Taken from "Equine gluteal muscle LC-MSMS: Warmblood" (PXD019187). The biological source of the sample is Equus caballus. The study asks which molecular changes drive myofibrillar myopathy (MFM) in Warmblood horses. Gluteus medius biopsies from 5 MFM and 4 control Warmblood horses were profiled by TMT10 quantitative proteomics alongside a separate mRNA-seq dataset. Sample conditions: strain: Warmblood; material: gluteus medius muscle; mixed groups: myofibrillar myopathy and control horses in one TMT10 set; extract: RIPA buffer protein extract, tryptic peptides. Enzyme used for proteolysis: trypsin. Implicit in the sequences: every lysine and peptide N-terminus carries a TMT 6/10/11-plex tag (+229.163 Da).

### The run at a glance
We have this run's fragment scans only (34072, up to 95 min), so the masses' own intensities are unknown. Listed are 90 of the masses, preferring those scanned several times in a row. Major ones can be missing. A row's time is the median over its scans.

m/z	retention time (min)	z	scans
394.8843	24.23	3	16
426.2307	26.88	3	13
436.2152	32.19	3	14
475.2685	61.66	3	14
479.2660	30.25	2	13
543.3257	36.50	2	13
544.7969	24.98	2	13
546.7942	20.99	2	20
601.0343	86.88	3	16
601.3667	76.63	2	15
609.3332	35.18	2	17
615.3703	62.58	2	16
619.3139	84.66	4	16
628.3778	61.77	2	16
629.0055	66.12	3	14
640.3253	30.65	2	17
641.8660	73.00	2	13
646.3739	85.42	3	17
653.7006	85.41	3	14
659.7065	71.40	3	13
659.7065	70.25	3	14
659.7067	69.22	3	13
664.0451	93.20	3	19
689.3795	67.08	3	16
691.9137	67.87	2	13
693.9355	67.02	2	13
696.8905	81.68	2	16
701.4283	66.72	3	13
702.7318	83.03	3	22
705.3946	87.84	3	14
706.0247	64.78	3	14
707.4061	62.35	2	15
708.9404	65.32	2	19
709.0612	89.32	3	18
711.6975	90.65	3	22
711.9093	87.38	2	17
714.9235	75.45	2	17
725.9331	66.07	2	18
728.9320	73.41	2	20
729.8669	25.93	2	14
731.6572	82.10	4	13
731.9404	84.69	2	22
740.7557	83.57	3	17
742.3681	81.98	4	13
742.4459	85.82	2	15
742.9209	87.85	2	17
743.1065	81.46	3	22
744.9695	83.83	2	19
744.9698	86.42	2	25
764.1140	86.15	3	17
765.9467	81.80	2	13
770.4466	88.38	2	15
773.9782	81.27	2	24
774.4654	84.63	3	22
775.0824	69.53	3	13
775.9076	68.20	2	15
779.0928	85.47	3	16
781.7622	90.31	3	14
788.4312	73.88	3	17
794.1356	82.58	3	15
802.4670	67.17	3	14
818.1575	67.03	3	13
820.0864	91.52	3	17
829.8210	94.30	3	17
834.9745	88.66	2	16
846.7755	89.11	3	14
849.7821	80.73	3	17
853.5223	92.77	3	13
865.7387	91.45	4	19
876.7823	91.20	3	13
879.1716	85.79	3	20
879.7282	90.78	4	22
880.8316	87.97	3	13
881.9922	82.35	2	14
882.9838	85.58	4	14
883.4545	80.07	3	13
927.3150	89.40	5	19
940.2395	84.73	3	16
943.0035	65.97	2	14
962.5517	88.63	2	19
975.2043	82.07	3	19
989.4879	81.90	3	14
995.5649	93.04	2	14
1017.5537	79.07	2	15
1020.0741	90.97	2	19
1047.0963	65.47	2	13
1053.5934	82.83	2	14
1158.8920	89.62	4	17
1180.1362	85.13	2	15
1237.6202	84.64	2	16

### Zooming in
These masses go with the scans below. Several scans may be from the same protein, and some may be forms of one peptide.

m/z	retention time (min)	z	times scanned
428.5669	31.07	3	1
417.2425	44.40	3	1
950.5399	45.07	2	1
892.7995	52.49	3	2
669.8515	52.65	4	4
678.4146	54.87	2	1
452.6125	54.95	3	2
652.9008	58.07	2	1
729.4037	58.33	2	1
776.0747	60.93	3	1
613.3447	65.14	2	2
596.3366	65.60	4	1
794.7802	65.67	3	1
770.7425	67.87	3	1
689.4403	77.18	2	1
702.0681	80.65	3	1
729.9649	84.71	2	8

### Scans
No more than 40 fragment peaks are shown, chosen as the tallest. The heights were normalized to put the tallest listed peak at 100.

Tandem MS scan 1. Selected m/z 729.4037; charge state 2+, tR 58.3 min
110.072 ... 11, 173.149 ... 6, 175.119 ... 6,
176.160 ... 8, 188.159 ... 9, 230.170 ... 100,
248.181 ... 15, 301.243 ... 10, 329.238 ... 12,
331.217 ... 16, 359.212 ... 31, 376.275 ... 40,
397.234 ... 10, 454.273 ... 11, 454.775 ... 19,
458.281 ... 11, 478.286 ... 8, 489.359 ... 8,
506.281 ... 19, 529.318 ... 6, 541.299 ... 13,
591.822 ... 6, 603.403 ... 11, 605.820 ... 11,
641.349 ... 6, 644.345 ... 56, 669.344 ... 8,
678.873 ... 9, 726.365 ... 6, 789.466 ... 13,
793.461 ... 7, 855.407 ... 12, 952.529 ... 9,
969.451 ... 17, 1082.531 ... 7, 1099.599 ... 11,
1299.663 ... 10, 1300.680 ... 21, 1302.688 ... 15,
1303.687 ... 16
Sequence: EFYGENIK, very high
Peaks accounted for:
230.170 → tag ion
331.217 → a1
359.212 → b1
376.275 → y1
478.286 → a2
489.359 → y2
506.281 → b2
541.299 → y7-H2O^2
603.403 → y3
641.349 → a3
669.344 → b3
726.365 → b4
789.466 → y5
855.407 → b5
952.529 → y6
969.451 → b6
1082.531 → b7
1099.599 → y7

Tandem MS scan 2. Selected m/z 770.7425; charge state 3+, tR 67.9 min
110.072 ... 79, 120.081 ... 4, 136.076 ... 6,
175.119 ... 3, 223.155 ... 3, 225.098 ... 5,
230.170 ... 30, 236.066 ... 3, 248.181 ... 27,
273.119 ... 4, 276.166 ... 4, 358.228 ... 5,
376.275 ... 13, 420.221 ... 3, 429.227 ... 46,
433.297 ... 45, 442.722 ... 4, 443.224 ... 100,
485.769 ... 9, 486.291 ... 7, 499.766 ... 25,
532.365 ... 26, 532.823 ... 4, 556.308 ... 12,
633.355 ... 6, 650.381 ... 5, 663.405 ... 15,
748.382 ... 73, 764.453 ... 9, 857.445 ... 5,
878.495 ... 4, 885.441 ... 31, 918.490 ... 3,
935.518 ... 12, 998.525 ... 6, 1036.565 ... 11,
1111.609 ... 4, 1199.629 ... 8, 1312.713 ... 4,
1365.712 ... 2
Sequence: QQFDHILYTGNTMVGK, very high
Peaks accounted for:
110.072 → H immonium
120.081 → F immonium
136.076 → Y immonium
230.170 → tag ion
273.119 → int(TGN)
358.228 → b1
376.275 → y1
433.297 → y2
443.224 → b5^2
486.291 → b2
499.766 → b6^2
532.365 → y3
556.308 → b7^2
633.355 → b3
663.405 → y4
748.382 → b4
764.453 → y5
857.445 → a5
878.495 → y6
885.441 → b5
918.490 → y7-NH3
935.518 → y7
998.525 → b6
1036.565 → y8
1111.609 → b7
1199.629 → y9
1312.713 → y10

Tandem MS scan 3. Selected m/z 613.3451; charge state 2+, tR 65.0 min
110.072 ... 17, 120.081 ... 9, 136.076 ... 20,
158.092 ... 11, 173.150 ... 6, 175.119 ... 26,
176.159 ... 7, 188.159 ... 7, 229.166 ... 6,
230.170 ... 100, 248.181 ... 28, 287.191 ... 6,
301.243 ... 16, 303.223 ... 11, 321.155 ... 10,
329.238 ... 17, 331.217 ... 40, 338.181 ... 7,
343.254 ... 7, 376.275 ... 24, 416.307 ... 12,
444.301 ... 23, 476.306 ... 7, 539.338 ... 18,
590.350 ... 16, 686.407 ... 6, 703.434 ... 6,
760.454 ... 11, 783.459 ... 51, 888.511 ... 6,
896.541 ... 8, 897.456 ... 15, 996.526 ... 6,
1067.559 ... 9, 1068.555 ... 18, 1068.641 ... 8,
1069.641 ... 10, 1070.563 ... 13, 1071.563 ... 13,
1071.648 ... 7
Sequence: VFNLGQYR, very high
Peaks accounted for:
120.081 → F immonium
136.076 → Y immonium
158.092 → y1-NH3
175.119 → y1
230.170 → tag ion
301.243 → a1
321.155 → y2-NH3
329.238 → b1
338.181 → y2
476.306 → b2
590.350 → b3
686.407 → b4-NH3
703.434 → b4
760.454 → b5
888.511 → b6
897.456 → y7

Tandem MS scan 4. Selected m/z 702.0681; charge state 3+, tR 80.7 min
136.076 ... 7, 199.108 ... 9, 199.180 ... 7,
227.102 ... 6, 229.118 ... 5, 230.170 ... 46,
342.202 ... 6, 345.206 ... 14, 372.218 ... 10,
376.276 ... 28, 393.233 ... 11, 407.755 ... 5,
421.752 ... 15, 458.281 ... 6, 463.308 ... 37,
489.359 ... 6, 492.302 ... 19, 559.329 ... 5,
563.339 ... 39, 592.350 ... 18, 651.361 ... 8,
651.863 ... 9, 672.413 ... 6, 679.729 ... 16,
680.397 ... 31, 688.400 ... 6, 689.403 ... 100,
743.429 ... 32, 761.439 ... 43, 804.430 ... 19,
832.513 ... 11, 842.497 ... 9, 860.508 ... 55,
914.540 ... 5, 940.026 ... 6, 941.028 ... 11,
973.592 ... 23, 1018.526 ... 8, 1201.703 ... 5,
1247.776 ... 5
Sequence: YVAPTVLIDVDPESK, very high
Peaks accounted for:
136.076 → Y immonium
199.108 → int(PT)
227.102 → int(PE)
229.118 → int(ID)
230.170 → tag ion
342.202 → int(LID)
345.206 → y4^2
376.276 → y1
393.233 → b1
463.308 → y2
492.302 → b2
563.339 → b3
592.350 → y3
689.403 → y4
743.429 → b5-H2O
761.439 → b5
804.430 → y5
832.513 → a6
842.497 → b6-H2O
860.508 → b6
973.592 → b7
1018.526 → y7
1201.703 → b9

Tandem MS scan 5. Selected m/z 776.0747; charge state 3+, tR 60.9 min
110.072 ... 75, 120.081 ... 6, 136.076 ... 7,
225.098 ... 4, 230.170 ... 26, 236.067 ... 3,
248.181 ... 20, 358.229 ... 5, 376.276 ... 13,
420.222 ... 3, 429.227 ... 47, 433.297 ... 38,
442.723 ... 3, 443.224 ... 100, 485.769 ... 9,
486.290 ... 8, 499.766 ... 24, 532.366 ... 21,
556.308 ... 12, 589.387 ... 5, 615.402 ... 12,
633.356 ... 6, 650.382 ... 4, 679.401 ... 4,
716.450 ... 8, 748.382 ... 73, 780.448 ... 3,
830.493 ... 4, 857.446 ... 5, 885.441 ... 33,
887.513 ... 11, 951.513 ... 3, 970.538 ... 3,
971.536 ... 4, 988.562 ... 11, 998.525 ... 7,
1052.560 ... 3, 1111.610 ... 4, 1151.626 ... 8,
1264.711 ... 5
Relative to scan 2, the neutral mass is about 16.00 Da heavier. Recurring here: scan 2's b5^2, b6, b6^2, b7, b7^2, y1, y2 and y3. Shifted by that mass: that scan's y4 to 679.401, y5 to 780.448, y7 to 951.513, y8 to 1052.560.
Sequence: QQFDHILYTGNTM[Oxidation]VGK, very high
Peaks accounted for:
110.072 → H immonium
120.081 → F immonium
136.076 → Y immonium
230.170 → tag ion
358.229 → b1
376.276 → y1
433.297 → y2
443.224 → b5^2
486.290 → b2
499.766 → b6^2
532.366 → y3
556.308 → b7^2
615.402 → y4-CH4SO
633.356 → b3
679.401 → y4
716.450 → y5-CH4SO
748.382 → b4
780.448 → y5
830.493 → y6-CH4SO
857.446 → a5
885.441 → b5
887.513 → y7-CH4SO
951.513 → y7
988.562 → y8-CH4SO
998.525 → b6
1052.560 → y8
1111.610 → b7
1151.626 → y9-CH4SO
1264.711 → y10-CH4SO

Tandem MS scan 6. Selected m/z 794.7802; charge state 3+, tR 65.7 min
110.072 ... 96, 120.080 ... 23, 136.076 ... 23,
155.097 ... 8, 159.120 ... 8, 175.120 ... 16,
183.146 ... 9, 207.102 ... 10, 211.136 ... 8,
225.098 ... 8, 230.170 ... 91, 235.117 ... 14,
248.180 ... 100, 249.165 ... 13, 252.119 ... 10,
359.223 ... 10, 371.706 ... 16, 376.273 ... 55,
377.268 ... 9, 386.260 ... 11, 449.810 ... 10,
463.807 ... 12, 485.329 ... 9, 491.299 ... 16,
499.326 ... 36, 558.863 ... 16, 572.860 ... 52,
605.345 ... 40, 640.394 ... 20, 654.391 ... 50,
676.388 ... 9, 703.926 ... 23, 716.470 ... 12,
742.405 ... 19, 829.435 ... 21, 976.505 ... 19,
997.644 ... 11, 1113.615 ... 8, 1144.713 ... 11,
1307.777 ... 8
Sequence: EKPLAFYVFSHNDK, very high
Peaks accounted for:
110.072 → H immonium
120.080 → F immonium
136.076 → Y immonium
225.098 → int(SH)
230.170 → tag ion
371.706 → y4^2
376.273 → y1
463.807 → b4^2
491.299 → y2
499.326 → b5^2
572.860 → b6^2
605.345 → y3
654.391 → b7^2
703.926 → b8^2
716.470 → b2
742.405 → y4
829.435 → y5
976.505 → y6
997.644 → b5
1144.713 → b6
1307.777 → b7

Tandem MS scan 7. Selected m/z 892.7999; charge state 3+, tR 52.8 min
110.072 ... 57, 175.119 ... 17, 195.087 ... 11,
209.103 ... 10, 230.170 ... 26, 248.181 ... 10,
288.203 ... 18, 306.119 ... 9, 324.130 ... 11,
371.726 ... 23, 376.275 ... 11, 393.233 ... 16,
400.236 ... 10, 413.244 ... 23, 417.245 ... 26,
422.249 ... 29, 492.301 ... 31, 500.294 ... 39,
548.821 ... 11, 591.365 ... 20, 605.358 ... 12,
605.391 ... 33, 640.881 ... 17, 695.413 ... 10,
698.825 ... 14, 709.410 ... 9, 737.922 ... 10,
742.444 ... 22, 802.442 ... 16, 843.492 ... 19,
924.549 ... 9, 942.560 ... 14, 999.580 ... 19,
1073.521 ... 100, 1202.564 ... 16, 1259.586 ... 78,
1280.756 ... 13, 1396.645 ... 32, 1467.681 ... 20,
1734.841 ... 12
Sequence: YVIHTVGPIAHGEPSASQADELR, very high
Peaks accounted for:
110.072 → H immonium
175.119 → y1
195.087 → int(HG)
209.103 → int(AH)
230.170 → tag ion
288.203 → y2
306.119 → int(HGE-H2O)
324.130 → int(HGE)
371.726 → b4^2
393.233 → b1
413.244 → b5-H2O^2
417.245 → y3
422.249 → b5^2
492.301 → b2
500.294 → b7^2
548.821 → b8^2
605.358 → b9^2
605.391 → b3
640.881 → b10^2
698.825 → y13^2
709.410 → b11^2
737.922 → b12^2
742.444 → b4
802.442 → b13^2
843.492 → b5
924.549 → b6-H2O
942.560 → b6
999.580 → b7
1073.521 → y10
1202.564 → y11
1259.586 → y12
1280.756 → b10
1396.645 → y13
1467.681 → y14
1734.841 → y17

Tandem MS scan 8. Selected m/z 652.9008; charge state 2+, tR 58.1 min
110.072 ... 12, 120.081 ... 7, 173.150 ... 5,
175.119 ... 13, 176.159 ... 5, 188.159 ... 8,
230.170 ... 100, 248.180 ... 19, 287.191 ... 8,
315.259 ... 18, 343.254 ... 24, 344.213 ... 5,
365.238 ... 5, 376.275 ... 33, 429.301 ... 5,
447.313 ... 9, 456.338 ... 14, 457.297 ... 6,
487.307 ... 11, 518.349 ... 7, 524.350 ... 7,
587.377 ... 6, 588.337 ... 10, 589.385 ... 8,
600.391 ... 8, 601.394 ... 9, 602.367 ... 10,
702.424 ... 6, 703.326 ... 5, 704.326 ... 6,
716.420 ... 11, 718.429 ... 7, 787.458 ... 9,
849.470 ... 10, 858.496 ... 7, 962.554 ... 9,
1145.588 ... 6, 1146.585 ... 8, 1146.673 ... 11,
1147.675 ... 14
Sequence: IIMEAAAK, very high
Peaks accounted for:
230.170 → tag ion
315.259 → a1
343.254 → b1
376.275 → y1
429.301 → y2-H2O
447.313 → y2
456.338 → b2
518.349 → y3
587.377 → b3
589.385 → y4
716.420 → b4
718.429 → y5
787.458 → b5
849.470 → y6
858.496 → b6
962.554 → y7

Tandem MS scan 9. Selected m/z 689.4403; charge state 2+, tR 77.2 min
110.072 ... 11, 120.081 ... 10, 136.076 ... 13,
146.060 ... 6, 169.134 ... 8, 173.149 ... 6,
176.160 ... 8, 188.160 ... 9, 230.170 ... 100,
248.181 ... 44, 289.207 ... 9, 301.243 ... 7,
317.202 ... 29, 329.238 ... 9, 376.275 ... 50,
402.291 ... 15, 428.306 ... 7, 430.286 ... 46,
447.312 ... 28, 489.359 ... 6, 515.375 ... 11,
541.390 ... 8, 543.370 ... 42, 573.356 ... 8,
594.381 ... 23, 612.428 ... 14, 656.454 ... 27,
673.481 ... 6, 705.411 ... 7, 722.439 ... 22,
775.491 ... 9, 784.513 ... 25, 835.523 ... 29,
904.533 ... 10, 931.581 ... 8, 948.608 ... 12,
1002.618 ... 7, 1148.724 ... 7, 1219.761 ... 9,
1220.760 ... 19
Sequence: SLILQFAK, very high
Peaks accounted for:
120.081 → F immonium
230.170 → tag ion
289.207 → a1
317.202 → b1
376.275 → y1
402.291 → a2
430.286 → b2
447.312 → y2
515.375 → a3
543.370 → b3
594.381 → y3
656.454 → b4
705.411 → y4-NH3
722.439 → y4
784.513 → b5
835.523 → y5
931.581 → b6
948.608 → y6
1002.618 → b7

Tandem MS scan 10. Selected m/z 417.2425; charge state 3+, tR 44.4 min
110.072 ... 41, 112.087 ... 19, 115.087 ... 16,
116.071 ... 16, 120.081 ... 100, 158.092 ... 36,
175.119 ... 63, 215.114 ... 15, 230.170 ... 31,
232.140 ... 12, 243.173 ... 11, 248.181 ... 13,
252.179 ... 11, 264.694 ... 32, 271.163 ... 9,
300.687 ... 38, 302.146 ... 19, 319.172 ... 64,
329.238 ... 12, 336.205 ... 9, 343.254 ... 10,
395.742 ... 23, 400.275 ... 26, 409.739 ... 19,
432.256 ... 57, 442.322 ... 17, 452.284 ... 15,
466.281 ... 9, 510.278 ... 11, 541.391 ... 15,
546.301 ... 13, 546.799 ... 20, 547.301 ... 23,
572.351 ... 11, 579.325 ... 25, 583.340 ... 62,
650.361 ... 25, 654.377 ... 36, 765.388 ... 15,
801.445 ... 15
Sequence: VRDAFLSGR, very high
Peaks accounted for:
112.087 → R-NH3 immonium
120.081 → F immonium
158.092 → y1-NH3
175.119 → y1
215.114 → y2-NH3
230.170 → tag ion
232.140 → y2
243.173 → b2^2
300.687 → b3^2
302.146 → y3-NH3
319.172 → y3
329.238 → b1
336.205 → b4^2
409.739 → b5^2
432.256 → y4
466.281 → b6^2
579.325 → y5
583.340 → b3-NH3
650.361 → y6
654.377 → b4-NH3
765.388 → y7
801.445 → b5-NH3

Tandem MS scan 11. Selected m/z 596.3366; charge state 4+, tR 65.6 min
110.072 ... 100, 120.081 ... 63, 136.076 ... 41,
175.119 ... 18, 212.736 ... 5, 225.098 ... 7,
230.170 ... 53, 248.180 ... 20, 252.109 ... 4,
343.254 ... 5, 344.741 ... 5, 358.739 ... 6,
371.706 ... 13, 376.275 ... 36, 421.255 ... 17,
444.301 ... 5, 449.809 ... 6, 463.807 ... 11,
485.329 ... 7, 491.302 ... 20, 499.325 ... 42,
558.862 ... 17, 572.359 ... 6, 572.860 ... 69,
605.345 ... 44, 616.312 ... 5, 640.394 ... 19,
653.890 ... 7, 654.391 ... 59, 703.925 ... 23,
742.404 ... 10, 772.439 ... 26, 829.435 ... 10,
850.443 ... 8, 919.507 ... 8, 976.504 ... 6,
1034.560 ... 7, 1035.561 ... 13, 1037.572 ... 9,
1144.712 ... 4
The same neutral mass as scan 6, at another charge and at about the same time. Shared peaks include scan 6's b8^2, y1, y2, y3, y4, y4^2, y5 and y6.
Sequence: EKPLAFYVFSHNDK, very high
Peaks accounted for:
110.072 → H immonium
120.081 → F immonium
136.076 → Y immonium
225.098 → int(SH)
230.170 → tag ion
252.109 → int(HN)
358.739 → b2^2
371.706 → y4^2
376.275 → y1
463.807 → b4^2
491.302 → y2
499.325 → b5^2
572.860 → b6^2
605.345 → y3
654.391 → b7^2
703.925 → b8^2
742.404 → y4
829.435 → y5
976.504 → y6
1144.712 → b6
Likely co-fragmented peptide: LTVNDFVR/2 at m/z 596.84, with y1 175.119, y3 421.255, b2 444.301, b5 772.439, y7 850.443, b6 919.507

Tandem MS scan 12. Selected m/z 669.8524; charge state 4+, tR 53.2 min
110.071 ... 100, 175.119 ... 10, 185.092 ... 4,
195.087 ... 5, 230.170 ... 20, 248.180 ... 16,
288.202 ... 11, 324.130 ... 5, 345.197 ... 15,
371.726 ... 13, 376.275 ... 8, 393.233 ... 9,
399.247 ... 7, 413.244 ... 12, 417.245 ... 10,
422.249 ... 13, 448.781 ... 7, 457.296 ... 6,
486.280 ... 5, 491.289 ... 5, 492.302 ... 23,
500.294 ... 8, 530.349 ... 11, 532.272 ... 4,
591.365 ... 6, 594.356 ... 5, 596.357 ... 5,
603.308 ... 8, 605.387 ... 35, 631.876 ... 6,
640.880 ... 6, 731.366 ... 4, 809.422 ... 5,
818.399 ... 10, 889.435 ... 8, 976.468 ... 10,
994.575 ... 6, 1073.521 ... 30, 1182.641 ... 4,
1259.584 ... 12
Same neutral mass as scan 7, at another charge and at about the same time. Shared peaks include scan 7's b5^2, b7^2, b10^2, y1, y2, y3, y10 and y12.
Sequence: YVIHTVGPIAHGEPSASQADELR, very high
Peaks accounted for:
110.071 → H immonium
175.119 → y1
185.092 → int(PS)
195.087 → int(HG)
230.170 → tag ion
288.202 → y2
324.130 → int(HGE)
371.726 → b4^2
393.233 → b1
413.244 → b5-H2O^2
417.245 → y3
422.249 → b5^2
491.289 → b7-H2O^2
492.302 → b2
500.294 → b7^2
532.272 → y4
596.357 → b9-H2O^2
603.308 → y5
605.387 → b3
631.876 → b10-H2O^2
640.880 → b10^2
731.366 → y6
818.399 → y7
889.435 → y8
976.468 → y9
1073.521 → y10
1259.584 → y12

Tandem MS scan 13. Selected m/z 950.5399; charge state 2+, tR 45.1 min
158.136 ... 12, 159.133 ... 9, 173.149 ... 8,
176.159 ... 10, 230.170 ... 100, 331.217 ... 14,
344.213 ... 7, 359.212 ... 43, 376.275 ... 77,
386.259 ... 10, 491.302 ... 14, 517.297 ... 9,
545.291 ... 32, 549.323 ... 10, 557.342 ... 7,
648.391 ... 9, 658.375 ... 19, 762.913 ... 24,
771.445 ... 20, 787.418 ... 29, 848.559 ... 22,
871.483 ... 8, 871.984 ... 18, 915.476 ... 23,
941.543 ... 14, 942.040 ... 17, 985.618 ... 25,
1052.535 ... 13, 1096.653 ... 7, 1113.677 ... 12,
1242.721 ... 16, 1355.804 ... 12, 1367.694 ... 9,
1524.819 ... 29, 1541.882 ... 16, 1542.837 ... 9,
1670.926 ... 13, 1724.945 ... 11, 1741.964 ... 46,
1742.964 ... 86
Sequence: EWLEQHKDK, very high
Peaks accounted for:
230.170 → tag ion
331.217 → a1
359.212 → b1
376.275 → y1
491.302 → y2
517.297 → a2
545.291 → b2
557.342 → y5^2
658.375 → b3
762.913 → b8^2
771.445 → y8^2
787.418 → b4
848.559 → y3
915.476 → b5
941.543 → precursor-H2O^2
942.040 → precursor-NH3^2
985.618 → y4
1052.535 → b6
1096.653 → y5-NH3
1113.677 → y5
1242.721 → y6
1355.804 → y7
1524.819 → b8
1541.882 → y8

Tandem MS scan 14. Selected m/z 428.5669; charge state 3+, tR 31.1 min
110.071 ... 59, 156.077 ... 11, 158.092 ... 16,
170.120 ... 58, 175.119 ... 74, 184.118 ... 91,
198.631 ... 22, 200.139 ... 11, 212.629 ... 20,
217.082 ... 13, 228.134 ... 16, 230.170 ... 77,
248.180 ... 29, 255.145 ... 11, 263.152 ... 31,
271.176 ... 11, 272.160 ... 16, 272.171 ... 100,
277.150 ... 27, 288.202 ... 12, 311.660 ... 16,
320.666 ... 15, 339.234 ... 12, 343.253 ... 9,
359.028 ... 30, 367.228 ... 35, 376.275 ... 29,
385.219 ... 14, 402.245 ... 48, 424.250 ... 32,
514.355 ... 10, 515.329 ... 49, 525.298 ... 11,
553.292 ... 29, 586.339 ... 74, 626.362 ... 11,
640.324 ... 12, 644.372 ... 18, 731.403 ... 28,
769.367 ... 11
Sequence: HGESELNLR, very high
Peaks accounted for:
110.071 → H immonium
158.092 → y1-NH3
175.119 → y1
184.118 → b1^2
200.139 → int(LN-CO)
212.629 → b2^2
217.082 → int(ES)
228.134 → int(LN)
230.170 → tag ion
271.176 → y2-NH3
277.150 → b3^2
288.202 → y2
311.660 → b4-H2O^2
320.666 → b4^2
339.234 → a1
367.228 → b1
385.219 → y3-NH3
402.245 → y3
424.250 → b2
515.329 → y4
525.298 → a3
553.292 → b3
626.362 → y5-H2O
640.324 → b4
644.372 → y5
731.403 → y6
769.367 → b5

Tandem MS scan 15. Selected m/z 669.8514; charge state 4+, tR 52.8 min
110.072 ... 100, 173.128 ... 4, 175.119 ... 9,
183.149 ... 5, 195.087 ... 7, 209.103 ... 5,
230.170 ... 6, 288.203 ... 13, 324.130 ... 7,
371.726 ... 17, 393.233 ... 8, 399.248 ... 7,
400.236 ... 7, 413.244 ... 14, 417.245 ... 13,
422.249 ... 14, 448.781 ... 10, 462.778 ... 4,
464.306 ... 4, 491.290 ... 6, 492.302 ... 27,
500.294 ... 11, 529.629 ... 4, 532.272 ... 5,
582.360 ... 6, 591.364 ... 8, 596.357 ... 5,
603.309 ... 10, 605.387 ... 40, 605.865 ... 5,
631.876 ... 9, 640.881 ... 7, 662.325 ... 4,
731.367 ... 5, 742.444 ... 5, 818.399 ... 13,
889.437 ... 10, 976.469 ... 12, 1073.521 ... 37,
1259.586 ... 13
The same neutral mass as scan 7, in a different charge state and at about the same time. Shared peaks include that scan's b5^2, b7^2, b10^2, y1, y2, y3, y10 and y12.
Sequence: YVIHTVGPIAHGEPSASQADELR, very high
Peaks accounted for:
110.072 → H immonium
175.119 → y1
195.087 → int(HG)
209.103 → int(AH)
230.170 → tag ion
288.203 → y2
324.130 → int(HGE)
371.726 → b4^2
393.233 → b1
413.244 → b5-H2O^2
417.245 → y3
422.249 → b5^2
462.778 → b6-H2O^2
464.306 → a2
491.290 → b7-H2O^2
492.302 → b2
500.294 → b7^2
532.272 → y4
596.357 → b9-H2O^2
603.309 → y5
605.387 → b3
631.876 → b10-H2O^2
640.881 → b10^2
731.367 → y6
742.444 → b4
818.399 → y7
889.437 → y8
976.469 → y9
1073.521 → y10
1259.586 → y12

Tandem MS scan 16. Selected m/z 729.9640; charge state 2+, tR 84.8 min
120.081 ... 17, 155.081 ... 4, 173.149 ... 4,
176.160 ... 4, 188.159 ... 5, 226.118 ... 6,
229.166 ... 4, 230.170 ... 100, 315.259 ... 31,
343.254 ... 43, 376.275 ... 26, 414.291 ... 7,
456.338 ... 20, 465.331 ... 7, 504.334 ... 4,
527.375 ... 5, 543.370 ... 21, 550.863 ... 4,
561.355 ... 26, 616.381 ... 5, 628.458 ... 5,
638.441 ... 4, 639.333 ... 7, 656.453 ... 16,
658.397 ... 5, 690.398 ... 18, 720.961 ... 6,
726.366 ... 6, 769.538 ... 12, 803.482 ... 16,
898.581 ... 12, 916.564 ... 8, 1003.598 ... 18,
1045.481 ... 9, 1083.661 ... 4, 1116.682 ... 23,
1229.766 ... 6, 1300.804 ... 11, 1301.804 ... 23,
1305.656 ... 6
Sequence: ILSLLEGQK, very high
Peaks accounted for:
230.170 → tag ion
315.259 → a1
343.254 → b1
376.275 → y1
456.338 → b2
504.334 → y2
543.370 → b3
561.355 → y3
628.458 → a4
638.441 → b4-H2O
656.453 → b4
690.398 → y4
720.961 → precursor-H2O^2
769.538 → b5
803.482 → y5
898.581 → b6
916.564 → y6
1003.598 → y7
1083.661 → b8
1116.682 → y8

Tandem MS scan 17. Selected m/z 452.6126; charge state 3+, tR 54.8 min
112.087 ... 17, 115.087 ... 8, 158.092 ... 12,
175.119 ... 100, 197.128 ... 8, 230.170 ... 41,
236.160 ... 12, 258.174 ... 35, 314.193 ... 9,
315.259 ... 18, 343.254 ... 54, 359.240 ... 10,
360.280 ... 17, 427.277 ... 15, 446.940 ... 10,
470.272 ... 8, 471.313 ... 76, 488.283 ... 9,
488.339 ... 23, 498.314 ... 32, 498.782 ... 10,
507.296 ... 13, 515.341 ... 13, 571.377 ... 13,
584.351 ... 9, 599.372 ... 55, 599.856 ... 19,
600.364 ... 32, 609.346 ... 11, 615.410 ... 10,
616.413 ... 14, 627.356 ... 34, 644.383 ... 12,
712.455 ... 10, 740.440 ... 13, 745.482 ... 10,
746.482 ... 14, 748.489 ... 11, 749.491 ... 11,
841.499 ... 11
Sequence: LQQLEALRR, very high
Peaks accounted for:
112.087 → R-NH3 immonium
158.092 → y1-NH3
175.119 → y1
230.170 → tag ion
258.174 → y4^2
314.193 → y2-NH3
315.259 → a1
343.254 → b1
427.277 → y3-NH3
446.940 → precursor-NH3^3
470.272 → int(EALR)
471.313 → b2
498.314 → y4-NH3
498.782 → y8-NH3^2
507.296 → y8^2
515.341 → y4
571.377 → a3
599.372 → b3
627.356 → y5-NH3
644.383 → y5
712.455 → b4
740.440 → y6-NH3
841.499 → b5

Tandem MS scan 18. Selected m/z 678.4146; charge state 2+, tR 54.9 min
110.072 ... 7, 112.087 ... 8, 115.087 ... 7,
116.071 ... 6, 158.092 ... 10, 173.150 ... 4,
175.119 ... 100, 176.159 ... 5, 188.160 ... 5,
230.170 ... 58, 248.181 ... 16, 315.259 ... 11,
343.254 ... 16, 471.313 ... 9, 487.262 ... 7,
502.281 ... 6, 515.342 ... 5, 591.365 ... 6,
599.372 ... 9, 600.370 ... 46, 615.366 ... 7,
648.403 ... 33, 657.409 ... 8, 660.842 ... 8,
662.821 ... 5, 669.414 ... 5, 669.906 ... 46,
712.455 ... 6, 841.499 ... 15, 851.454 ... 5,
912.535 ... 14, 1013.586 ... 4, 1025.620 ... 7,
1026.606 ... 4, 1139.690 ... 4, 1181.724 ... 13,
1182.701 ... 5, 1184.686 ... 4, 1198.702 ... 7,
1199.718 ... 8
The same neutral mass as scan 17, in a different charge state and at about the same time. The peaks in common include that scan's b1, b2, b3, b4, b5, y1 and y4.
Sequence: LQQLEALRR, very high
Peaks accounted for:
112.087 → R-NH3 immonium
158.092 → y1-NH3
175.119 → y1
230.170 → tag ion
315.259 → a1
343.254 → b1
471.313 → b2
515.342 → y4
591.365 → b8^2
599.372 → b3
669.414 → precursor-H2O^2
669.906 → precursor-NH3^2
712.455 → b4
841.499 → b5
912.535 → b6
1013.586 → y8
1025.620 → b7
1181.724 → b8

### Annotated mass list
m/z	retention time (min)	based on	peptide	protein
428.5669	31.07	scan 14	HGESELNLR	PFKFB1
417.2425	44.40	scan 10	VRDAFLSGR	ALDH3A2
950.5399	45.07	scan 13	EWLEQHKDK	MACROD1
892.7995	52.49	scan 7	YVIHTVGPIAHGEPSASQADELR	MACROD1
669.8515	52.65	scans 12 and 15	YVIHTVGPIAHGEPSASQADELR	MACROD1
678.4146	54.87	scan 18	LQQLEALRR	ALDH3A2
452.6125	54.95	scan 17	LQQLEALRR	ALDH3A2
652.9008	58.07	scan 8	IIMEAAAK	ALDH3A2
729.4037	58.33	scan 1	EFYGENIK	ALDH3A2
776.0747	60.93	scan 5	QQFDHILYTGNTM[Oxidation]VGK	ALDH3A2
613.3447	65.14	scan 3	VFNLGQYR	PFKFB1
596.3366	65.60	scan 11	EKPLAFYVFSHNDK	ALDH3A2
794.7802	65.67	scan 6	EKPLAFYVFSHNDK	ALDH3A2
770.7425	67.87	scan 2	QQFDHILYTGNTMVGK	ALDH3A2
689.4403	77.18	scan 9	SLILQFAK	PFKFB1
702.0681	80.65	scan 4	YVAPTVLIDVDPESK	ALDH3A2
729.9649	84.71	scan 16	ILSLLEGQK	ALDH3A2

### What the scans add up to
- Scans 1, 2, 4, 5, 6, 8, 10, 11, 16, 17 and 18: 8 peptides of Aldehyde dehydrogenase (ALDH3A2, A0A3Q2HBG5). These scans cover residues 8-16, 24-32, 176-199, 267-274, 291-299, 312-326 and 356-369 of its 524 residues.
- Scans 3, 9 and 14: 3 peptides of 6-phosphofructo-2-kinase/fructose-2,6-biphosphatase 1 (PFKFB1, A0A9L0TT49). These scans cover residues 86-93, 152-159 and 270-278 of its 482 residues.
- Scans 7, 12, 13 and 15: 2 peptides of Mono-ADP ribosylhydrolase 1 (MACROD1, A0A9L0RDW6). These scans cover residues 221-243 and 288-296 of its 405 residues.